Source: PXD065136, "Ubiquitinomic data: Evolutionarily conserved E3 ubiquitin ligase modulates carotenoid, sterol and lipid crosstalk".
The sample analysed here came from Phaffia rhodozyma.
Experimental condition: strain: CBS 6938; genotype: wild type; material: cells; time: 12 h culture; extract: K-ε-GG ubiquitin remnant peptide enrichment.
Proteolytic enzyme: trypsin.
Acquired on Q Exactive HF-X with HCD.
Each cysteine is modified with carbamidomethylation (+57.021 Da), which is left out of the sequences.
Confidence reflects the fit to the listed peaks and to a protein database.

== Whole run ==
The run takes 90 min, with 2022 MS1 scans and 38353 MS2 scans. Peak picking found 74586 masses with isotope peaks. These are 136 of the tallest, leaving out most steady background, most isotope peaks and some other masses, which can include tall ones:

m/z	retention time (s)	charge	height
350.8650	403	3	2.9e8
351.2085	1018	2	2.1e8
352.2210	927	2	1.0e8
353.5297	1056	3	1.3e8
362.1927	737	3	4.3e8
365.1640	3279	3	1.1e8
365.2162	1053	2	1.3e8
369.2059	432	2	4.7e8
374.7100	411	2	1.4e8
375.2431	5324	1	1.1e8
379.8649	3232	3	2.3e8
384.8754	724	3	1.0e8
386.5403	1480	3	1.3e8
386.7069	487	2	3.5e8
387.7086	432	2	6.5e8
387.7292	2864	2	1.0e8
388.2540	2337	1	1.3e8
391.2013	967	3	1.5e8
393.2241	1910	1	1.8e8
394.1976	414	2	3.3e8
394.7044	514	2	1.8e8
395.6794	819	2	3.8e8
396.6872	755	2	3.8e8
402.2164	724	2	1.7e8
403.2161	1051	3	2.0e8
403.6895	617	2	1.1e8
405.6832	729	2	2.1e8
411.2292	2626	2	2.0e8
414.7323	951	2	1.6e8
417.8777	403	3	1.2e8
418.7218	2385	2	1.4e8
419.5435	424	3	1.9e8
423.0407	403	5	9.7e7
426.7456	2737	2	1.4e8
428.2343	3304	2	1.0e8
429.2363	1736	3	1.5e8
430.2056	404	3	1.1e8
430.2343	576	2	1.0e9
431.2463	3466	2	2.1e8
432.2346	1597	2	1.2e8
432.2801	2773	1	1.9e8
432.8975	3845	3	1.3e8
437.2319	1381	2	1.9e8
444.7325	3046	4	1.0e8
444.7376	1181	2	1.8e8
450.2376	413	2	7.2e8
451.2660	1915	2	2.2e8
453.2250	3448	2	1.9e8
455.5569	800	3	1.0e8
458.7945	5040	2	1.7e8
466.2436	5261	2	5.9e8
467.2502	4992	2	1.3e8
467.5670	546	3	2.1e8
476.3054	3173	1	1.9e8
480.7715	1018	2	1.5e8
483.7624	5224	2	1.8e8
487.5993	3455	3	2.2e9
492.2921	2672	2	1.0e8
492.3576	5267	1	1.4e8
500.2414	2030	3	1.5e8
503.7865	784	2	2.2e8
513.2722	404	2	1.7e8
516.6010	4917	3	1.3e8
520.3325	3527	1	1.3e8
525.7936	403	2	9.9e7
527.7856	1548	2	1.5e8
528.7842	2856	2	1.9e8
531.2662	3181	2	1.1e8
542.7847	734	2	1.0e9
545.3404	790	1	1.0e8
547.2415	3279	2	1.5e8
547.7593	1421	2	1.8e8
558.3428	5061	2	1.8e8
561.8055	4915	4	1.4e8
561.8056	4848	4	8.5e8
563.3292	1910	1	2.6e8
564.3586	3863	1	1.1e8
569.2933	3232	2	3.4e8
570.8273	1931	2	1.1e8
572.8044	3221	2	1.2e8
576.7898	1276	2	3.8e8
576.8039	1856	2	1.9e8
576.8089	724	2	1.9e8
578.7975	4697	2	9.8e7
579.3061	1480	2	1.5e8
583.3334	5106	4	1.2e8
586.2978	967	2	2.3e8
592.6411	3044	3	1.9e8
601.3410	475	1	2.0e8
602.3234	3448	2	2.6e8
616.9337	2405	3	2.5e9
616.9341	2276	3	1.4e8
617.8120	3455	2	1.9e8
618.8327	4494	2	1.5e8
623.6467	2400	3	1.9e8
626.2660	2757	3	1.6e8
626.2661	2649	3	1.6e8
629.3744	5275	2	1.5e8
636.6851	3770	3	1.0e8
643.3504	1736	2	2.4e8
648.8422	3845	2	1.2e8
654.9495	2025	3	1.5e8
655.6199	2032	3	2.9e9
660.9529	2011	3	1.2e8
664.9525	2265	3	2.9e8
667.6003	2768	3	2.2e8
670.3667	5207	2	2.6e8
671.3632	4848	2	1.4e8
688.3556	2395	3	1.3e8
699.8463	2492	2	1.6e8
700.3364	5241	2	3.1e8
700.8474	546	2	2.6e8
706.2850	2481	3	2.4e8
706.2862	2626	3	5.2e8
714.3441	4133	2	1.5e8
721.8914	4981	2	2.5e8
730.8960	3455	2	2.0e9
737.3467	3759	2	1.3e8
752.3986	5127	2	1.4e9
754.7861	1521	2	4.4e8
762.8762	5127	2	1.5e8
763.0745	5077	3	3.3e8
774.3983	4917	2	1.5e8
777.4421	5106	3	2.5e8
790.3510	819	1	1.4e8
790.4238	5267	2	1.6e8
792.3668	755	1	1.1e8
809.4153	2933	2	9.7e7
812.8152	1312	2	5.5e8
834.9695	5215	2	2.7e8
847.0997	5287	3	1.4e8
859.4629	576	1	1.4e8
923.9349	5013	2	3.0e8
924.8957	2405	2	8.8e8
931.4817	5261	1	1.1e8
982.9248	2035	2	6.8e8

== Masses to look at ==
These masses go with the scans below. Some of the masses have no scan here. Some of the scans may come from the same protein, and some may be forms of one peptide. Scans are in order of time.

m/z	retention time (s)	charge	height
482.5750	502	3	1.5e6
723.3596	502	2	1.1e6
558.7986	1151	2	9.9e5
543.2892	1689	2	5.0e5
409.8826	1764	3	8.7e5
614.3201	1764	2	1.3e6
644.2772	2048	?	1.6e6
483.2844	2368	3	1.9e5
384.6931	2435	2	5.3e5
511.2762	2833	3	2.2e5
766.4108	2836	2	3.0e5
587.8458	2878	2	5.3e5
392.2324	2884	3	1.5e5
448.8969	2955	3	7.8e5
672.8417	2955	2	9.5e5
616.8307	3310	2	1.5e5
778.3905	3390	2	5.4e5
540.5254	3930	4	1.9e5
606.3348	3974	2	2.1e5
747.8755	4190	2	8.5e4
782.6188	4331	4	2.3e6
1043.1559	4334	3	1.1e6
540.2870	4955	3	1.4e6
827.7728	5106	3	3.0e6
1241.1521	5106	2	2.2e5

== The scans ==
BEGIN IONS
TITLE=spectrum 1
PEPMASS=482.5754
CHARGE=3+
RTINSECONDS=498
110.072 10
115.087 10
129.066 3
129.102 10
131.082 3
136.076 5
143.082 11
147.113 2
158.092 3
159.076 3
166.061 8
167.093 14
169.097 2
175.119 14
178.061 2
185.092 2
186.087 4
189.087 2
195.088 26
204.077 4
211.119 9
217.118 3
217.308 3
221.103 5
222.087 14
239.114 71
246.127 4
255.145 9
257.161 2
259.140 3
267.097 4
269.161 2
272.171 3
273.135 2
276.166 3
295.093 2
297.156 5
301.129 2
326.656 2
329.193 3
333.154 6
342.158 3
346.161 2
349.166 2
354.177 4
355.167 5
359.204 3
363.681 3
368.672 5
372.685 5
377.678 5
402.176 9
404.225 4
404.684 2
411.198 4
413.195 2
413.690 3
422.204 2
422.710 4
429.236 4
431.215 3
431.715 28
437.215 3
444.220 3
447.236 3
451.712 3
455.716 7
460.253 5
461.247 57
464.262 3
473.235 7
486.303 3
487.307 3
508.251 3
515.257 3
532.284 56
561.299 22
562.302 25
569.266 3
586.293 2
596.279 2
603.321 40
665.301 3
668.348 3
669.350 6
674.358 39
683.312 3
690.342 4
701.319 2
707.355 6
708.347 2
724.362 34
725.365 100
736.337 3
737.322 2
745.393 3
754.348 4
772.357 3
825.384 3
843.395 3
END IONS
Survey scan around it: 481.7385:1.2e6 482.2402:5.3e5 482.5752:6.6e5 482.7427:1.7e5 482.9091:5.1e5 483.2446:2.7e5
Peak assignments: 158.09 y_1-17; 159.08 a_2; 175.12 y_1; 259.14 y_2-17; 276.17 y_2; 342.16 b_6-18(2+); 377.68 b_7-18(2+); 404.23 y_3; 411.20 b_3-18; 413.20 b_8-18(2+); 413.69 b_8-17(2+); 422.20 b_8(2+); 444.22 y_4-17; 461.25 y_4; 515.26 y_5-17; 532.28 y_5; 586.29 y_6-17; 596.28 b_5-18; 603.32 y_6; 674.36 y_7; 683.31 b_6-18; 701.32 b_6; 745.39 y_8; 754.35 b_7-18; 772.36 b_7; 825.38 b_8-18; 843.40 b_8
Interpretation: EGK[+114.0429]ANSAAAAGQTR
Match confidence: confident
Runners-up: none found
From: Uncharacterized protein (A0A0F7SGU8, Phaffia rhodozyma)

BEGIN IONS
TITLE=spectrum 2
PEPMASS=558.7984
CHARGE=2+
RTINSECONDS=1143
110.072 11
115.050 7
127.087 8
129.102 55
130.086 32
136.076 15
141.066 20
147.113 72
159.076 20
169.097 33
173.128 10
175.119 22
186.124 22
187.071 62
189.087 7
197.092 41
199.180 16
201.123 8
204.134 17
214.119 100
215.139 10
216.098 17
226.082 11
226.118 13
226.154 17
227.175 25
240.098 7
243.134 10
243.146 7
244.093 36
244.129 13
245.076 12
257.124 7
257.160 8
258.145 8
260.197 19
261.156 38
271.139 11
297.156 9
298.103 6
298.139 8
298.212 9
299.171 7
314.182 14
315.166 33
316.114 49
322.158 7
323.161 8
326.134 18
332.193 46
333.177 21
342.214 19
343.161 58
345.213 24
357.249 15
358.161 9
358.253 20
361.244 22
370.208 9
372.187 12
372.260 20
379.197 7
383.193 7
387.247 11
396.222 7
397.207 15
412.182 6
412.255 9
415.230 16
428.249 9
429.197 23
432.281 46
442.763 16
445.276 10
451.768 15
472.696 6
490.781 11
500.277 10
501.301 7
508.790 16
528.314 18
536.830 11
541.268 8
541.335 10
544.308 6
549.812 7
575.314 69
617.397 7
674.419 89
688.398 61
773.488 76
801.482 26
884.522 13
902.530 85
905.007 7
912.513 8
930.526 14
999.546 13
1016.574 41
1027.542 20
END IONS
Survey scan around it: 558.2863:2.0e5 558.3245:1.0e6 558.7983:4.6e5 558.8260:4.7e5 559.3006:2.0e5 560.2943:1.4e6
Peak assignments: 129.10 y_1-18; 130.09 y_1-17; 147.11 y_1; 159.08 a_2; 186.12 y_2-18; 187.07 b_2; 204.13 y_2; 298.10 b_3-18; 315.17 y_3-18; 316.11 b_3; 333.18 y_3; 358.16 int. DEL; 429.20 b_4; 575.31 y_4; 688.40 y_5; 801.48 y_6; 912.51 y_7-18; 930.53 y_7; 1027.54 y_8-18
Interpretation: ADELIK[+114.0429]EGK
Match confidence: confident
Runners-up: none found
From: Uncharacterized protein (A0A0F7SGU8, Phaffia rhodozyma)

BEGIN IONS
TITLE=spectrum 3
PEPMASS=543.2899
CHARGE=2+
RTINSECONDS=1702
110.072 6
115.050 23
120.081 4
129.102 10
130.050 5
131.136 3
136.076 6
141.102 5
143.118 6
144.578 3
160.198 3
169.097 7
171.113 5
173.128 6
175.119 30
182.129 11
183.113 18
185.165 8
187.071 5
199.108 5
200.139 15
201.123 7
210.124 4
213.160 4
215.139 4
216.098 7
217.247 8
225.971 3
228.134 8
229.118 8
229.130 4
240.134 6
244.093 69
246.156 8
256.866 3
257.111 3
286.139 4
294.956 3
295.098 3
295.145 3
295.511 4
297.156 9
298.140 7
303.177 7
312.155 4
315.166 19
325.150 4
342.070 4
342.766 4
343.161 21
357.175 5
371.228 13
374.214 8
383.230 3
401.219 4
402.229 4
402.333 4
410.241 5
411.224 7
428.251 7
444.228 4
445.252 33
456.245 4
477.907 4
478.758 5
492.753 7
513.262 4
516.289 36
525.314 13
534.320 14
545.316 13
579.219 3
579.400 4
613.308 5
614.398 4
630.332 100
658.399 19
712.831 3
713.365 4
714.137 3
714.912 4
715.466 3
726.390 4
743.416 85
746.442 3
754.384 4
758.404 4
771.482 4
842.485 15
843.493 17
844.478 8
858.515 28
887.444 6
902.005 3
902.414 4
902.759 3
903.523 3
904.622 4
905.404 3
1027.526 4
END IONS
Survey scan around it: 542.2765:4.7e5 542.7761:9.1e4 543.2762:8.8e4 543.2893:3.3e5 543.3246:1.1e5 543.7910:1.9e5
Peak assignments: 115.05 b_2; 175.12 y_1; 185.17 int. VL-28; 187.07 int. GE; 200.14 int. LN-28; 201.12 int. EV-28; 213.16 int. VL; 216.10 a_3; 228.13 int. LN; 229.12 int. EV; 229.13 y_2-17; 244.09 b_3; 246.16 y_2; 286.14 int. GEV; 315.17 a_4; 325.15 b_4-18; 343.16 b_4; 374.21 y_3; 428.25 a_5; 445.25 y_4; 456.25 b_5; 516.29 y_5; 613.31 y_6-17; 630.33 y_6; 726.39 y_7-17; 743.42 y_7; 842.49 y_8; 843.49 y_8 isotope
Interpretation: GGEVLNAAQAR
Match confidence: confident
Runners-up: none found
From: Uncharacterized protein (A0A0F7SGU8, Phaffia rhodozyma)

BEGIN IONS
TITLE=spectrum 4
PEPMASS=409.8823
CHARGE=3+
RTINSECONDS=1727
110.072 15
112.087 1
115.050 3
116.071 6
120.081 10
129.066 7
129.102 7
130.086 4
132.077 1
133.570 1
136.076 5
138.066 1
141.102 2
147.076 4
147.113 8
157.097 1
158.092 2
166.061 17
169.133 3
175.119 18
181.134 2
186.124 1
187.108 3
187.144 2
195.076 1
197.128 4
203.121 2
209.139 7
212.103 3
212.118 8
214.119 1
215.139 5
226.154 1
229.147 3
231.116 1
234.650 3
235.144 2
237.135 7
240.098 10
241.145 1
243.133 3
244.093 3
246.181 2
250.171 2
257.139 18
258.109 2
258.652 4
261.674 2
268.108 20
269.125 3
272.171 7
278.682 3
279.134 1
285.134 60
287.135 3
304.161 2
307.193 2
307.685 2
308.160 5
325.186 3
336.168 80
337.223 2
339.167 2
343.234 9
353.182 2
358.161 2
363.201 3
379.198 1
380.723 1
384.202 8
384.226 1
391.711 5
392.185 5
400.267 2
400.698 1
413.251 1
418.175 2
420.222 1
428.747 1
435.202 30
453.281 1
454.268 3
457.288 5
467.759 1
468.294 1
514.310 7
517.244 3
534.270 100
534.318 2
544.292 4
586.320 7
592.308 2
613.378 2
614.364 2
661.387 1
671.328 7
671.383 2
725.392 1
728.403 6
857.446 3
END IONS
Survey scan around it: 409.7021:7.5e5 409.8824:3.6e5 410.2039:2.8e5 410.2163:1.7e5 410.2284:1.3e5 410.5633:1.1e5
Peak assignments: 112.09 Imm-R-17; 116.07 y_1; 240.10 b_2-18; 258.11 b_2; 272.17 y_2; 307.19 y_4(2+); 353.18 b_3-18; 420.22 y_6-18(2+); 514.31 y_3; 613.38 y_4; 728.40 y_5; 857.45 y_6
Interpretation: EQLEDVK[+114.0429]RP
Match confidence: fairly confident
Runners-up: none found
From: Uncharacterized protein (A0A0F7SGU8, Phaffia rhodozyma)

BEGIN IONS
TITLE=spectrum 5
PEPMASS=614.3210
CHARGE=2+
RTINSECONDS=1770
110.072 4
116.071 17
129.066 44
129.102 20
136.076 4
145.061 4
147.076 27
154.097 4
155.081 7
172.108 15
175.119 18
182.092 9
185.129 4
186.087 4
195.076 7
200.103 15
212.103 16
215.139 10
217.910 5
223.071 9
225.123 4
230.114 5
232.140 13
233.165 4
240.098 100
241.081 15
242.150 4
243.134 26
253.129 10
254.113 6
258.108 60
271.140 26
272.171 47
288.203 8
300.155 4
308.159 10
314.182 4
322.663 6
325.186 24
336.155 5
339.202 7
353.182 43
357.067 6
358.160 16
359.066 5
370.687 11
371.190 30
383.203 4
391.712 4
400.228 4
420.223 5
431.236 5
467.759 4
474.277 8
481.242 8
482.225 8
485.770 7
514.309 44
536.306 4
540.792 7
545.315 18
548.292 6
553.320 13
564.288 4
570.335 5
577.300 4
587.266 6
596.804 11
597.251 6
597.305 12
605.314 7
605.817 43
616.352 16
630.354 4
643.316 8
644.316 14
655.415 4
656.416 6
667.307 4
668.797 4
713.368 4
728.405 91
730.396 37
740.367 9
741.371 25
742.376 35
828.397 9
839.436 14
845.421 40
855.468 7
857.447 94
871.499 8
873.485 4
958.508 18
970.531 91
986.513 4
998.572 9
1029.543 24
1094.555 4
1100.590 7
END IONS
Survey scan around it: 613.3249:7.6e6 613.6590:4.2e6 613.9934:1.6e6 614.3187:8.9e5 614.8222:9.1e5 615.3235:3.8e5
Same neutral mass as scan 4, in a different charge state. Recurring here: that scan's b_2, y_1, y_2, y_3, y_5 and y_6.
Peak assignments: 116.07 y_1; 215.14 int. LE-28; 225.12 int. LE-18; 230.11 a_2; 240.10 b_2-18; 241.08 b_2-17; 242.15 int. QL; 243.13 int. LE; 258.11 b_2; 272.17 y_2; 353.18 b_3-18; 358.16 int. LED; 371.19 b_3; 420.22 y_6-18(2+); 482.23 b_4-18; 485.77 y_7(2+); 514.31 y_3; 540.79 y_8-18(2+); 597.25 b_5-18; 605.31 precursor-18(2+); 728.41 y_5; 839.44 y_6-18; 857.45 y_6; 970.53 y_7; 1094.56 b_8-18
Interpretation: EQLEDVK[+114.0429]RP
Match confidence: confident
Runners-up: none found
From: Uncharacterized protein (A0A0F7SGU8, Phaffia rhodozyma)

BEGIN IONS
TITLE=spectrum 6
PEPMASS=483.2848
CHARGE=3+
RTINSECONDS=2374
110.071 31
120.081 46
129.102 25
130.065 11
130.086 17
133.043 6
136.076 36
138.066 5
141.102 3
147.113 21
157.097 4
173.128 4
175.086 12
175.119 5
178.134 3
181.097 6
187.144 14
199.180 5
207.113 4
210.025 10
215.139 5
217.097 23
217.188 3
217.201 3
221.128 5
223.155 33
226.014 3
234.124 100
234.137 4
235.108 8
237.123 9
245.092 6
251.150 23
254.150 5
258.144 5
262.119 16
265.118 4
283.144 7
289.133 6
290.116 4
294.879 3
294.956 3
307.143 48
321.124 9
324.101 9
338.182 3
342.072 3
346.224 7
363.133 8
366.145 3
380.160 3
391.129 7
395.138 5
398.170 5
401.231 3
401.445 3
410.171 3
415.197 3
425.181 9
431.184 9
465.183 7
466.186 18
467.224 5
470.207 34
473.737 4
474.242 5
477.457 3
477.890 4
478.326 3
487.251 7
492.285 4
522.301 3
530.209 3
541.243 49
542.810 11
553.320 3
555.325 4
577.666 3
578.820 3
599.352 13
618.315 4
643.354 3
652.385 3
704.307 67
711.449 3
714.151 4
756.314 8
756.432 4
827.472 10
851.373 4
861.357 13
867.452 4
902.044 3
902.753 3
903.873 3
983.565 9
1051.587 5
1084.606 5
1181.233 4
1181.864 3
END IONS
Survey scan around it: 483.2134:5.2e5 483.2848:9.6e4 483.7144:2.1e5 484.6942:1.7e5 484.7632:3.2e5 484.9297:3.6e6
Peak assignments: 110.07 Imm-H; 129.10 y_1-18; 130.09 y_1-17; 147.11 y_1; 223.16 a_2; 251.15 b_2; 258.14 y_2-18; 346.22 b_3-18; 487.25 y_5; 492.29 y_10(2+); 522.30 b_5; 542.81 y_11(2+); 599.35 y_12(2+); 643.35 y_6; 756.43 y_7; 827.47 y_8; 983.57 y_10; 1084.61 y_11
Interpretation: HILTGVALRPGGEK
Match confidence: confident
Runners-up: none found
From: Uncharacterized conserved protein, contains WD40 repeat (A0A0F7SGY4, Phaffia rhodozyma)
Probable co-eluting peptide: NFYAYCK [z=2] - 262.12 b_2; 307.14 y_2; 425.18 b_3; 470.21 y_3; 541.24 y_4; 704.31 y_5; 851.37 y_6

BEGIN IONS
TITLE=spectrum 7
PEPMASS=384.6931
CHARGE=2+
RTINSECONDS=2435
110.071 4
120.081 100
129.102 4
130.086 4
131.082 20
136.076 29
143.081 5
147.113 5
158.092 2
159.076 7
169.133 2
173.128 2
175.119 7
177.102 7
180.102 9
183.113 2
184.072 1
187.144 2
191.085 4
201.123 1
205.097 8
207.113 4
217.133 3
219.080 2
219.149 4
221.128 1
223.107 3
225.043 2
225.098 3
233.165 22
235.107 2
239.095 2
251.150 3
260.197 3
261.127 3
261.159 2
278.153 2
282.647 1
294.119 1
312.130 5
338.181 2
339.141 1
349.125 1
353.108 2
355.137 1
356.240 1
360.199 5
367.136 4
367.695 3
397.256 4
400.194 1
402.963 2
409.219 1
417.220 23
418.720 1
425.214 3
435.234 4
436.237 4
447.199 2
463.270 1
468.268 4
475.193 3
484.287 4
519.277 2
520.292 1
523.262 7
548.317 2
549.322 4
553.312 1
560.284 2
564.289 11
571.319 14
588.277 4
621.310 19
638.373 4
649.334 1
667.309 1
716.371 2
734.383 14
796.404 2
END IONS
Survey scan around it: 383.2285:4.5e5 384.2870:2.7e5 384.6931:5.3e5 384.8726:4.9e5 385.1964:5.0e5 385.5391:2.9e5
Peak assignments: 120.08 Imm-F; 158.09 y_1-17; 175.12 y_1; 177.10 a_2; 205.10 b_2; 282.65 y_6(2+); 360.20 y_4; 400.19 y_5-17; 417.22 y_5; 564.29 y_6; 621.31 y_7
Interpretation: FGFGGAGR
Match confidence: confident
Runners-up: none found
From: Nucleolar protein-like/EBNA1-binding protein (A0A0F7SS23, Phaffia rhodozyma)

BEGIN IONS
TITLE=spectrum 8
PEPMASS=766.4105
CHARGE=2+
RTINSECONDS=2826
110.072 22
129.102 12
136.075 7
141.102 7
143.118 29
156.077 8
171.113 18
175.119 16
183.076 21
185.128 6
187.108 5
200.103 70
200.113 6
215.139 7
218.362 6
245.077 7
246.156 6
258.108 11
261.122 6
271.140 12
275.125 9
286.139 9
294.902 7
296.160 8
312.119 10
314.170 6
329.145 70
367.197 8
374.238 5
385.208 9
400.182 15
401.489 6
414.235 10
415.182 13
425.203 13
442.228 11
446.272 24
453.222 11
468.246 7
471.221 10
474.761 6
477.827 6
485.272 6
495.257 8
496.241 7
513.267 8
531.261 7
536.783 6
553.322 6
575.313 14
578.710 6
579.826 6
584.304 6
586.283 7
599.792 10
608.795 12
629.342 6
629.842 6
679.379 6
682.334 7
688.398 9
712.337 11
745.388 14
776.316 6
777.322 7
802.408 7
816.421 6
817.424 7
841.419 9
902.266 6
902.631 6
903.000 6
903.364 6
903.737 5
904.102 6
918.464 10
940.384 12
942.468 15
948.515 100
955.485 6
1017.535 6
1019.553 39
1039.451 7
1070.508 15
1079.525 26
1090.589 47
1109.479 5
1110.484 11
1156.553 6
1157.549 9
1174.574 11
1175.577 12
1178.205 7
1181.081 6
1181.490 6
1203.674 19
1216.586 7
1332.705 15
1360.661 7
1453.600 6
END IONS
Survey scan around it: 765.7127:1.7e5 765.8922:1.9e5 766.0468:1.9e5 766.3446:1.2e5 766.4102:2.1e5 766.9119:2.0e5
Peak assignments: 129.10 y_1-18; 136.08 Imm-Y; 183.08 b_2-17; 185.13 int. IA; 187.11 y_2-17; 200.10 b_2; 258.11 int. QE; 261.12 int. PY; 296.16 int. EIA-18; 312.12 b_3-17; 314.17 int. EIA; 329.15 b_3; 385.21 int. EIAA; 414.24 a_4; 425.20 b_4-17; 442.23 b_4; 446.27 y_3; 474.76 y_7(2+); 485.27 a_5; 495.26 b_5-18; 496.24 b_5-17; 513.27 b_5; 575.31 y_4; 584.30 b_6; 688.40 y_5; 745.39 int. PYIEK[+114.0429]; 802.41 int. PYIEK[+114.0429]G; 948.52 y_7; 1019.55 y_8; 1090.59 y_9; 1203.67 y_10; 1332.71 y_11
Interpretation: AQEIAAPYIEK[+114.0429]GK
Match confidence: fairly confident
Runners-up: none found
From: Uncharacterized protein (A0A0F7SGU8, Phaffia rhodozyma)

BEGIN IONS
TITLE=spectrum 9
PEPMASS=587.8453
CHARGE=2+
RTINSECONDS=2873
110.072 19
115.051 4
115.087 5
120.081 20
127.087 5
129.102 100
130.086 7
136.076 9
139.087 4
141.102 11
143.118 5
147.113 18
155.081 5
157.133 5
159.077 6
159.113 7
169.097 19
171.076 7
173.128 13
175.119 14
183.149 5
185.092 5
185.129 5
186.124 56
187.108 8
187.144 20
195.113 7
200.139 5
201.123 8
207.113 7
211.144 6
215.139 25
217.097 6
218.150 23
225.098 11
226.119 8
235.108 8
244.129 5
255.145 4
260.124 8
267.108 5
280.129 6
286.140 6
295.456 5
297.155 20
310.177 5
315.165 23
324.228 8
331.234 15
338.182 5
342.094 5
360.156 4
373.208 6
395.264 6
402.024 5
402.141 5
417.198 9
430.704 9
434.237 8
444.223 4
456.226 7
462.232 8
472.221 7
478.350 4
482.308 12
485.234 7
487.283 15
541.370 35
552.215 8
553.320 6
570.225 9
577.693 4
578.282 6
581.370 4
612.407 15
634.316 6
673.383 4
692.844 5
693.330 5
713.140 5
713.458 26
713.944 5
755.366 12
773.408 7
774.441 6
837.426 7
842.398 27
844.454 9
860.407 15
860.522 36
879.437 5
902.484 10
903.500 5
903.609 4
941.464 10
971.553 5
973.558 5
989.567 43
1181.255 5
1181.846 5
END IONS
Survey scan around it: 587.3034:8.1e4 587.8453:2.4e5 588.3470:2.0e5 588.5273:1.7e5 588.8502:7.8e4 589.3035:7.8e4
Peak assignments: 120.08 Imm-F; 129.10 y_1-18; 130.09 y_1-17; 147.11 y_1; 169.10 b_2-17; 186.12 b_2; 200.14 y_2-18; 201.12 y_2-17; 218.15 y_2; 297.16 b_3-18; 315.17 b_3; 324.23 int. PII; 331.23 y_3; 395.26 int. APII; 434.24 a_4; 444.22 b_4-18; 462.23 b_4; 541.37 y_5; 612.41 y_6; 634.32 b_6; 713.46 y_7; 844.45 b_8; 860.52 y_8; 971.55 y_9-18; 989.57 y_9
Interpretation: GKEFTAPIIAK
Match confidence: confident
Runners-up: none found
From: Uncharacterized protein (A0A0F7SGU8, Phaffia rhodozyma)

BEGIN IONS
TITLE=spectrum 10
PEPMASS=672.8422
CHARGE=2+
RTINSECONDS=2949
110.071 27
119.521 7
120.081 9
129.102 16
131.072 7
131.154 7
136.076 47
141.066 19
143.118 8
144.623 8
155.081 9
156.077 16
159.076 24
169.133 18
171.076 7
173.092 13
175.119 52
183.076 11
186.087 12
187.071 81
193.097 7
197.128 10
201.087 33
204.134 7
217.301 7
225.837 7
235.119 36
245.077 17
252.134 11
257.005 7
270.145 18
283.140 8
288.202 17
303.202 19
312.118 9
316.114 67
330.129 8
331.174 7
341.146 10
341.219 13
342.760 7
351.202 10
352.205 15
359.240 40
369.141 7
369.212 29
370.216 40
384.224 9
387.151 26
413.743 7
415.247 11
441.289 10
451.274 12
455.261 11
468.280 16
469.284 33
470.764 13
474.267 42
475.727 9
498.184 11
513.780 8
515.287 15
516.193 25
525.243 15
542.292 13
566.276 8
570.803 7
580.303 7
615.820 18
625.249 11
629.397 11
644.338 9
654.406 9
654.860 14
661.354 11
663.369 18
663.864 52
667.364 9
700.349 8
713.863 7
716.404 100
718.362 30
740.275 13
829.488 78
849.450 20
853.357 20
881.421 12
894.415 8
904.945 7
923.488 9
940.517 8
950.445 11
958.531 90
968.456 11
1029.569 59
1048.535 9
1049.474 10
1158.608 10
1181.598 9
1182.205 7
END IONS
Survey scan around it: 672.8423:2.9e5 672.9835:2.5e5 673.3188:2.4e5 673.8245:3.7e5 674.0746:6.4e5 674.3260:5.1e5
Peak assignments: 159.08 a_2; 173.09 int. EA-28; 175.12 y_1; 183.08 int. EA-18; 187.07 b_2; 201.09 int. EA; 245.08 int. DE; 288.20 y_2; 312.12 int. EAE-18; 316.11 b_3; 330.13 int. EAE; 359.24 y_3; 369.14 b_4-18; 387.15 b_4; 415.25 y_6(2+); 470.76 y_7-18(2+); 474.27 y_4; 498.18 b_5-18; 515.29 y_8(2+); 516.19 b_5; 542.29 int. IK[+114.0429]DA; 570.80 y_9-18(2+); 716.40 y_5; 829.49 y_6; 940.52 y_7-18; 958.53 y_7; 1029.57 y_8; 1158.61 y_9
Interpretation: ADEAEIK[+114.0429]DALR
Match confidence: confident
Runners-up: none found
From: Uncharacterized protein (A0A0F7SGU8, Phaffia rhodozyma)

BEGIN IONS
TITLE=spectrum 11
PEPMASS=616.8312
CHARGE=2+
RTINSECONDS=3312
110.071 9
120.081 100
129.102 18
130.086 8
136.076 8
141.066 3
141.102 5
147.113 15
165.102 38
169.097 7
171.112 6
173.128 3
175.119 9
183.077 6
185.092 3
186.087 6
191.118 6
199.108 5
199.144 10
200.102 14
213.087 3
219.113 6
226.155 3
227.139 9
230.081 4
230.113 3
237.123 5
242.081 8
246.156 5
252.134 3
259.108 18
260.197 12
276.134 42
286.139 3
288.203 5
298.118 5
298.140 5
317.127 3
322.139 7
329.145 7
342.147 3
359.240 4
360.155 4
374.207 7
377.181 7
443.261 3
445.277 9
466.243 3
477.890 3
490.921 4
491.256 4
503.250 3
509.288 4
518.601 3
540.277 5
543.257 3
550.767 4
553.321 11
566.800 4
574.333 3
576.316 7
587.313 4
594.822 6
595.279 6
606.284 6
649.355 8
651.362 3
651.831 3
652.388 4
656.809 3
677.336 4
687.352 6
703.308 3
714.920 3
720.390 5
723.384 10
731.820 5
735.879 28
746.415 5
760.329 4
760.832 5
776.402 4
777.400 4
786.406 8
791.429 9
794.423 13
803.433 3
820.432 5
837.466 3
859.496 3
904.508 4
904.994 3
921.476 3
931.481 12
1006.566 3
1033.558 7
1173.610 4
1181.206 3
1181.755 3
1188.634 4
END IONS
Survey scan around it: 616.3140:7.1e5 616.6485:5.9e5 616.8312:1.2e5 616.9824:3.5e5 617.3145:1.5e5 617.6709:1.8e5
Against scan 8, the neutral mass is about 299.16 Da lighter. The peaks in common include that scan's b_2 and b_3. Shifted by that mass: that scan's y_3 to 147.11 (y_1 here), y_7 to 649.36 (y_5 here), y_8 to 720.39 (y_6 here), y_9 to 791.43 (y_7 here), y_10 to 904.51 (y_8 here).
Peak assignments: 129.10 y_1-18; 130.09 y_1-17; 136.08 Imm-Y; 147.11 y_1; 183.08 b_2-17; 200.10 b_2; 329.15 b_3; 649.36 y_5; 720.39 y_6; 791.43 y_7; 904.51 y_8; 1033.56 y_9
Interpretation: AQEIAAPYIEK
Match confidence: fairly confident
Runners-up: none found
From: Uncharacterized protein (A0A0F7SGU8, Phaffia rhodozyma)

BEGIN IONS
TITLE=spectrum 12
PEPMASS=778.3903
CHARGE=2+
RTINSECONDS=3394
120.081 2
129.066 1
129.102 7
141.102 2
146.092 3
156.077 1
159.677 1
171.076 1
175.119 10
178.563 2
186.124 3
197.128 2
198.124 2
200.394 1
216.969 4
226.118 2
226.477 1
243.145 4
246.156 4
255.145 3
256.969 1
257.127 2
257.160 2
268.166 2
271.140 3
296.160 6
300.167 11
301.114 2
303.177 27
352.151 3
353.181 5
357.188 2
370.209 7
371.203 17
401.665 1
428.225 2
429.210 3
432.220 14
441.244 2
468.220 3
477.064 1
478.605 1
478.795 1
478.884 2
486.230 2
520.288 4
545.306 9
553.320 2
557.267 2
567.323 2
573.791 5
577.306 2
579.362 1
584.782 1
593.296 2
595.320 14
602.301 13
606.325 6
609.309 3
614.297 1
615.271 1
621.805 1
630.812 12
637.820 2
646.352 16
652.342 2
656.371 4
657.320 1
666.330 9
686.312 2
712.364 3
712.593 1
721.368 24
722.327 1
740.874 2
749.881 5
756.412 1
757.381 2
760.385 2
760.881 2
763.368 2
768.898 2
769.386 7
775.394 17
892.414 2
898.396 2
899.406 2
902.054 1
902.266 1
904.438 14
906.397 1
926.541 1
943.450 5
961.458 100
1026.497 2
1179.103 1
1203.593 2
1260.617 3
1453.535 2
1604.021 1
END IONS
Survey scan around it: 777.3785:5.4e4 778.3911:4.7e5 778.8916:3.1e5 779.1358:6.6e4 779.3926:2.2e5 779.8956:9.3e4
Peak assignments: 129.07 int. AG; 175.12 y_1; 197.13 a_2; 246.16 y_2; 268.17 a_3; 296.16 b_3; 300.17 int. GK[+114.0429]; 303.18 y_3; 353.18 b_4; 357.19 int. GK[+114.0429]G; 371.20 int. AGK[+114.0429]; 428.23 int. AGK[+114.0429]G; 429.21 int. K[+114.0429]GE; 432.22 y_4; 486.23 int. GK[+114.0429]GE; 545.31 y_5; 567.32 a_5; 577.31 b_5-18; 593.30 y_10-18(2+); 595.32 b_5; 602.30 y_10(2+); 621.81 y_11-18(2+); 630.81 y_11(2+); 646.35 y_6; 652.34 b_6; 657.32 y_12-18(2+); 666.33 y_12(2+); 757.38 y_7-18; 763.37 b_7-18; 769.39 precursor-18(2+); 775.39 y_7; 892.41 b_8-18; 904.44 y_8; 943.45 y_9-18; 961.46 y_9; 1203.59 y_10; 1260.62 y_11
Interpretation: [-17.0265]-QLAGK[+114.0429]GEETLEGAR
Match confidence: confident
Runners-up: none found
From: Uncharacterized protein (A0A0F7SGU8, Phaffia rhodozyma)

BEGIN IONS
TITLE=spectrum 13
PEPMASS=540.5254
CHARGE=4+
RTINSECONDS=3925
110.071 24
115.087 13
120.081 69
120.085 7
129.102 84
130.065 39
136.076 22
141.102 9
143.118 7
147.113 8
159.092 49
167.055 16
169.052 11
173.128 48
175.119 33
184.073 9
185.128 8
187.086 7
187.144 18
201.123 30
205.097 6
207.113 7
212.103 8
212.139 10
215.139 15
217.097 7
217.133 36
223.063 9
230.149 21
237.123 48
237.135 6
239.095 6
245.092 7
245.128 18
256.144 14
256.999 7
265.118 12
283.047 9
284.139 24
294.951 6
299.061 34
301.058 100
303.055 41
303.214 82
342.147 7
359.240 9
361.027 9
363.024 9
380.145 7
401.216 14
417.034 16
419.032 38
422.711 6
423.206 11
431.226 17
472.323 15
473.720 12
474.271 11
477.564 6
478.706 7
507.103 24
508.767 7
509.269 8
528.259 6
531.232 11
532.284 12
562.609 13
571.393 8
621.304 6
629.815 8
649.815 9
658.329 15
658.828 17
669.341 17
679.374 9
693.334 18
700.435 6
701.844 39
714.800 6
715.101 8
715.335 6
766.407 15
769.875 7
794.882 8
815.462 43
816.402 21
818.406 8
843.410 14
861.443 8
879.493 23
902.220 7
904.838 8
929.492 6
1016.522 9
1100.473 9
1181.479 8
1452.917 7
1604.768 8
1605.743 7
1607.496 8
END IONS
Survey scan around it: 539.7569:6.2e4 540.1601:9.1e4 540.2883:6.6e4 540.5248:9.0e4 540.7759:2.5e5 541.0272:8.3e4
Peak assignments: none
Interpretation: not identified

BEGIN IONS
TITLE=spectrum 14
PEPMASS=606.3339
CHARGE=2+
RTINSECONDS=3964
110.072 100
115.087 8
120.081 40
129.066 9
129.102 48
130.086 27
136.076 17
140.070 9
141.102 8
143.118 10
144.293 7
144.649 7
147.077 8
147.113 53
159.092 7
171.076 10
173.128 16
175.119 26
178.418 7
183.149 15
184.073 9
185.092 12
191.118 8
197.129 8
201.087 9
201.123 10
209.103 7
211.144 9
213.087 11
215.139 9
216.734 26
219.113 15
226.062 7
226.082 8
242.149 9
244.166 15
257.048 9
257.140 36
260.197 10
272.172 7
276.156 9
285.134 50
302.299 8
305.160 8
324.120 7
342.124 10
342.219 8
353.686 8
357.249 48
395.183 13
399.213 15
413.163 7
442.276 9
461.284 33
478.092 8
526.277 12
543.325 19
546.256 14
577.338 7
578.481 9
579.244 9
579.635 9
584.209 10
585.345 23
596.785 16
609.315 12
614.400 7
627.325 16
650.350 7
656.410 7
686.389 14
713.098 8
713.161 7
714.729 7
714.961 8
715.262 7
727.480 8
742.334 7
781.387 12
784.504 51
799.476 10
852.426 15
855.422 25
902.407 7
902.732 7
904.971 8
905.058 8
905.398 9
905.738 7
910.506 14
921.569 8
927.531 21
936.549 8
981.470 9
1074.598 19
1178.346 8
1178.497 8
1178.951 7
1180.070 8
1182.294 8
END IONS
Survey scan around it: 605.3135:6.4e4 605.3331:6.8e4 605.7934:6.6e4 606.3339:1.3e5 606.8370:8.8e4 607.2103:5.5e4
Peak assignments: 110.07 Imm-H; 120.08 Imm-F; 129.10 y_1-18; 130.09 y_1-17; 147.11 y_1; 257.14 a_2; 260.20 y_2; 285.13 b_2; 305.16 b_5-18(2+); 353.69 b_6-18(2+); 357.25 y_3; 395.18 b_3-18; 526.28 b_4; 585.35 y_5; 609.32 b_5-18; 627.33 b_5; 686.39 y_6; 799.48 y_7; 855.42 b_7; 910.51 y_8-17; 927.53 y_8; 1074.60 y_9
Interpretation: HFQITPMPLK
Match confidence: confident
Runners-up: none found
From: Double-strand break repair protein (A0A0F7SRQ2, Phaffia rhodozyma)

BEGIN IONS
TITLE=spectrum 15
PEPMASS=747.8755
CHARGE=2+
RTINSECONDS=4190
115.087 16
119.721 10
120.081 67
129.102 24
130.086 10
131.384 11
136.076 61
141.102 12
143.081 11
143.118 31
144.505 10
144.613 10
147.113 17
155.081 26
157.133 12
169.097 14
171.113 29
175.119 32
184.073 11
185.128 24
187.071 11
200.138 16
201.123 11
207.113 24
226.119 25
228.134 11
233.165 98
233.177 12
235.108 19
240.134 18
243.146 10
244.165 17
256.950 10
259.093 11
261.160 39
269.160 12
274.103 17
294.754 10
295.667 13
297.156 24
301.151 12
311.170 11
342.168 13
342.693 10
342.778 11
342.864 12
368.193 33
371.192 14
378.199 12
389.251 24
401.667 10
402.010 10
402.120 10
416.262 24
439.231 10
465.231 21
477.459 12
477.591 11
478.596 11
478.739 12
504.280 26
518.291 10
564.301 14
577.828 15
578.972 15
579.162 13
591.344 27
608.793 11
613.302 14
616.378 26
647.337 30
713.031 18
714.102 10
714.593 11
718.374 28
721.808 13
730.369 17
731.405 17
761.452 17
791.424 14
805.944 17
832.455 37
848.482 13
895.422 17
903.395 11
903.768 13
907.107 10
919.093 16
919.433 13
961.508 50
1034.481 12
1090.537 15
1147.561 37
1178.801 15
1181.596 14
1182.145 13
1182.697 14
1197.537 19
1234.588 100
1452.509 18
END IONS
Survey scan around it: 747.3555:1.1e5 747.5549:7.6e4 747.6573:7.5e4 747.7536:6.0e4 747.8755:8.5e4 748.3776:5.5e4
Peak assignments: 120.08 Imm-F; 175.12 y_1; 233.17 a_2; 261.16 b_2; 274.10 int. SGE; 416.26 y_3; 608.79 y_11-18(2+); 616.38 y_5; 731.41 y_6; 832.46 y_7; 1090.54 y_9; 1147.56 y_10; 1234.59 y_11
Interpretation: IFSGEETDSILQR
Match confidence: confident
Runners-up: none found
From: Proteasome subunit alpha type 4 (A0A0F7SEA8, Phaffia rhodozyma)

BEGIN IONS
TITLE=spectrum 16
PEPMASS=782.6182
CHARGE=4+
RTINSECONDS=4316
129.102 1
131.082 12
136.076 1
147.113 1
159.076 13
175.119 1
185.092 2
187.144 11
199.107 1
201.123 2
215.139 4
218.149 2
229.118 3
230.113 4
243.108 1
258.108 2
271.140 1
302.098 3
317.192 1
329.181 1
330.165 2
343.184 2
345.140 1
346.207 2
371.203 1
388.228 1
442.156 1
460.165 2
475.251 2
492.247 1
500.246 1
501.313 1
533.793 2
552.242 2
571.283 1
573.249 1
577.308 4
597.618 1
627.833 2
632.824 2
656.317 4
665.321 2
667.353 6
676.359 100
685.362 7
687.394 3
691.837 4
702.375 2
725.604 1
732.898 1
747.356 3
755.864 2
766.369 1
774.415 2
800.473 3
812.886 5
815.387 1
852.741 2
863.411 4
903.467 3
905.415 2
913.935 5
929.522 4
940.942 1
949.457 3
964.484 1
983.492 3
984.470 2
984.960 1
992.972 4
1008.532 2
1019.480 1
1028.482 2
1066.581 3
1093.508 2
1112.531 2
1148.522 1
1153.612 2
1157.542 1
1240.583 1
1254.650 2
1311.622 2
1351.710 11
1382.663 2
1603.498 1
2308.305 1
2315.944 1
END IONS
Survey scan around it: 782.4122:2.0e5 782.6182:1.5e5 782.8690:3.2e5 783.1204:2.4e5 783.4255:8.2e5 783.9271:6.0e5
Peak assignments: 129.10 y_1-18; 131.08 a_2; 147.11 y_1; 159.08 b_2; 201.12 y_2-17; 218.15 y_2; 230.11 b_3; 258.11 int. AAD; 271.14 int. QAA; 302.10 int. ADD; 329.18 y_3-17; 345.14 b_4; 346.21 y_3; 442.16 b_5-18; 460.17 b_5; 475.25 y_4; 492.25 y_9(2+); 500.25 int. K[+114.0429]QE; 571.28 int. K[+114.0429]QEA; 573.25 b_6; 656.32 y_12(2+); 691.84 y_13(2+); 702.38 y_6; 747.36 y_14-17(2+); 755.86 y_14(2+); 812.89 y_15(2+); 815.39 b_7; 863.41 y_16(2+); 905.42 y_17-17(2+); 913.94 y_17(2+); 940.94 y_18-17(2+); 949.46 y_18(2+); 983.49 y_9; 992.97 y_19(2+); 1019.48 y_20-18(2+); 1028.48 y_20(2+); 1112.53 y_10; 1148.52 y_22-17(2+); 1240.58 y_11; 1311.62 y_12; 1382.66 y_13
Interpretation: SAADDLK[+114.0429]QEASATTNQAAQEGSHNLEQAK
Match confidence: confident
Runners-up: none found
From: Uncharacterized protein (A0A0F7SGU8, Phaffia rhodozyma)
Probable co-eluting peptide: TIPTSHEIWIAAAR [z=2] - 175.12 y_1; 215.14 b_2; 317.19 y_3; 388.23 y_4; 501.31 y_5; 687.39 y_6; 766.37 b_7; 800.47 y_7; 929.52 y_8; 1066.58 y_9; 1153.61 y_10; 1254.65 y_11; 1351.71 y_12

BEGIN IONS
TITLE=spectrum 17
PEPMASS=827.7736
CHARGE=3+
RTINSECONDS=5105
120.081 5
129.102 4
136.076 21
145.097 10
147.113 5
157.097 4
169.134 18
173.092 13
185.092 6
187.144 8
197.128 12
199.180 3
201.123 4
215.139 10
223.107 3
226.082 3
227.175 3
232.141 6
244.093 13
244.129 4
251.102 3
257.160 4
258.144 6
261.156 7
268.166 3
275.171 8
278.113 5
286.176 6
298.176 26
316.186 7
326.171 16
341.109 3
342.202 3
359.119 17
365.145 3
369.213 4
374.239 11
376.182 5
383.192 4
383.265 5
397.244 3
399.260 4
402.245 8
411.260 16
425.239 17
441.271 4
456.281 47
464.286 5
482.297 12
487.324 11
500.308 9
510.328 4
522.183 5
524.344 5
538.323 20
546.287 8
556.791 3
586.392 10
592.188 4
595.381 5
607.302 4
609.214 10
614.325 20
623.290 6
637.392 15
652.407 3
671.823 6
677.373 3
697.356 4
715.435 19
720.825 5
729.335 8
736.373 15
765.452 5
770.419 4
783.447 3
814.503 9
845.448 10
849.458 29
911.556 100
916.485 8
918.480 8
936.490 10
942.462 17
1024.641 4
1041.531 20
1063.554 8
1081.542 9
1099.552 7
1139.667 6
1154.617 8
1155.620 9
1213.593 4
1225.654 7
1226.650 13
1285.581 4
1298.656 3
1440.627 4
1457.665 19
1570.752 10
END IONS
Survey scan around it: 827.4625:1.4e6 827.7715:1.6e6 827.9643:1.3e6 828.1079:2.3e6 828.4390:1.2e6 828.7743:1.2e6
Peak assignments: 129.10 y_1-18; 136.08 Imm-Y; 145.10 a_2; 147.11 y_1; 169.13 int. PV-28; 173.09 b_2; 197.13 int. PV; 199.18 int. LL-28; 201.12 int. LS; 223.11 int. SY-28; 226.08 int. NE-18; 227.18 int. LL; 244.09 int. NE; 244.13 b_3; 251.10 int. SY; 257.16 y_2-18; 258.14 y_2-17; 275.17 y_2; 278.11 int. YN; 326.17 int. DIP; 341.11 int. NED-18; 342.20 int. EVL; 359.12 int. NED; 365.15 int. SYN; 374.24 y_3; 425.24 int. DIPV; 441.27 int. VEVL; 456.28 y_8(2+); 487.32 y_4; 522.18 int. YNED; 538.32 int. PVEVL; 586.39 y_5; 607.30 b_11(2+); 623.29 b_6; 637.39 int. PVEVLV; 671.82 b_12(2+); 715.44 y_6; 720.83 b_13-17(2+); 729.34 b_13(2+); 736.37 b_7; 814.50 y_7; 849.46 b_8; 911.56 y_8; 918.48 b_9-18; 936.49 b_9; 1024.64 y_9; 1081.54 b_10-18; 1099.55 b_10; 1139.67 y_10; 1213.59 b_11; 1440.63 b_13-17; 1457.67 b_13; 1570.75 b_14
Interpretation: TAAQNHLLSYNEDIPVEVLVQK
Match confidence: confident
Runners-up: none found
From: Proteasome subunit alpha type 4 (A0A0F7SEA8, Phaffia rhodozyma)

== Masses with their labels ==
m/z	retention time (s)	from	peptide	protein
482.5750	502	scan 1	EGK[+114.0429]ANSAAAAGQTR	Uncharacterized protein (A0A0F7SGU8)
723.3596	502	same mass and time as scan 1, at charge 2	EGK[+114.0429]ANSAAAAGQTR	Uncharacterized protein (A0A0F7SGU8)
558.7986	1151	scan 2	ADELIK[+114.0429]EGK	Uncharacterized protein (A0A0F7SGU8)
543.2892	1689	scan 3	GGEVLNAAQAR	Uncharacterized protein (A0A0F7SGU8)
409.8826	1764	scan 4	EQLEDVK[+114.0429]RP	Uncharacterized protein (A0A0F7SGU8)
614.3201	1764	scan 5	EQLEDVK[+114.0429]RP	Uncharacterized protein (A0A0F7SGU8)
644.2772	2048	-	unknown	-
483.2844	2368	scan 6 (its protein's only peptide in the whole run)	HILTGVALRPGGEK	Uncharacterized conserved protein, contains WD40 repeat (A0A0F7SGY4) (rests on one peptide)
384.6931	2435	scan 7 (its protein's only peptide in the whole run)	FGFGGAGR	Nucleolar protein-like/EBNA1-binding protein (A0A0F7SS23) (rests on one peptide)
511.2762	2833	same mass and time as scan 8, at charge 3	AQEIAAPYIEK[+114.0429]GK	Uncharacterized protein (A0A0F7SGU8)
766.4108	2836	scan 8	AQEIAAPYIEK[+114.0429]GK	Uncharacterized protein (A0A0F7SGU8)
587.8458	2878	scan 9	GKEFTAPIIAK	Uncharacterized protein (A0A0F7SGU8)
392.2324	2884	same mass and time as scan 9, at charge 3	GKEFTAPIIAK	Uncharacterized protein (A0A0F7SGU8)
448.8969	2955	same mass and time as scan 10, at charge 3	ADEAEIK[+114.0429]DALR	Uncharacterized protein (A0A0F7SGU8)
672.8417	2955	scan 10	ADEAEIK[+114.0429]DALR	Uncharacterized protein (A0A0F7SGU8)
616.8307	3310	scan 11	AQEIAAPYIEK	Uncharacterized protein (A0A0F7SGU8)
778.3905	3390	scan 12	[-17.0265]-QLAGK[+114.0429]GEETLEGAR	Uncharacterized protein (A0A0F7SGU8)
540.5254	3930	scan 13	unknown	-
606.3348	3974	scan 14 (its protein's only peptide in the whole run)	HFQITPMPLK	Double-strand break repair protein (A0A0F7SRQ2) (rests on one peptide)
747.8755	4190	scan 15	IFSGEETDSILQR	Proteasome subunit alpha type 4 (A0A0F7SEA8)
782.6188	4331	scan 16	SAADDLK[+114.0429]QEASATTNQAAQEGSHNLEQAK	Uncharacterized protein (A0A0F7SGU8)
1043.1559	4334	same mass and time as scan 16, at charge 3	SAADDLK[+114.0429]QEASATTNQAAQEGSHNLEQAK	Uncharacterized protein (A0A0F7SGU8)
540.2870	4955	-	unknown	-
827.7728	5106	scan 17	TAAQNHLLSYNEDIPVEVLVQK	Proteasome subunit alpha type 4 (A0A0F7SEA8)
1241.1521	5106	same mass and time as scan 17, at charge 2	TAAQNHLLSYNEDIPVEVLVQK	Proteasome subunit alpha type 4 (A0A0F7SEA8)

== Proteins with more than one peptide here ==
- Scans 1, 2, 3, 4, 5, 8, 9, 10, 11, 12 and 16: 10 peptides of Uncharacterized protein (A0A0F7SGU8, Phaffia rhodozyma). These scans cover residues 49-130 and 205-238 of its 238 residues.
- Scans 15 and 17: 2 peptides of Proteasome subunit alpha type 4 (A0A0F7SEA8, Phaffia rhodozyma). These scans cover residues 97-118 and 233-245 of its 274 residues.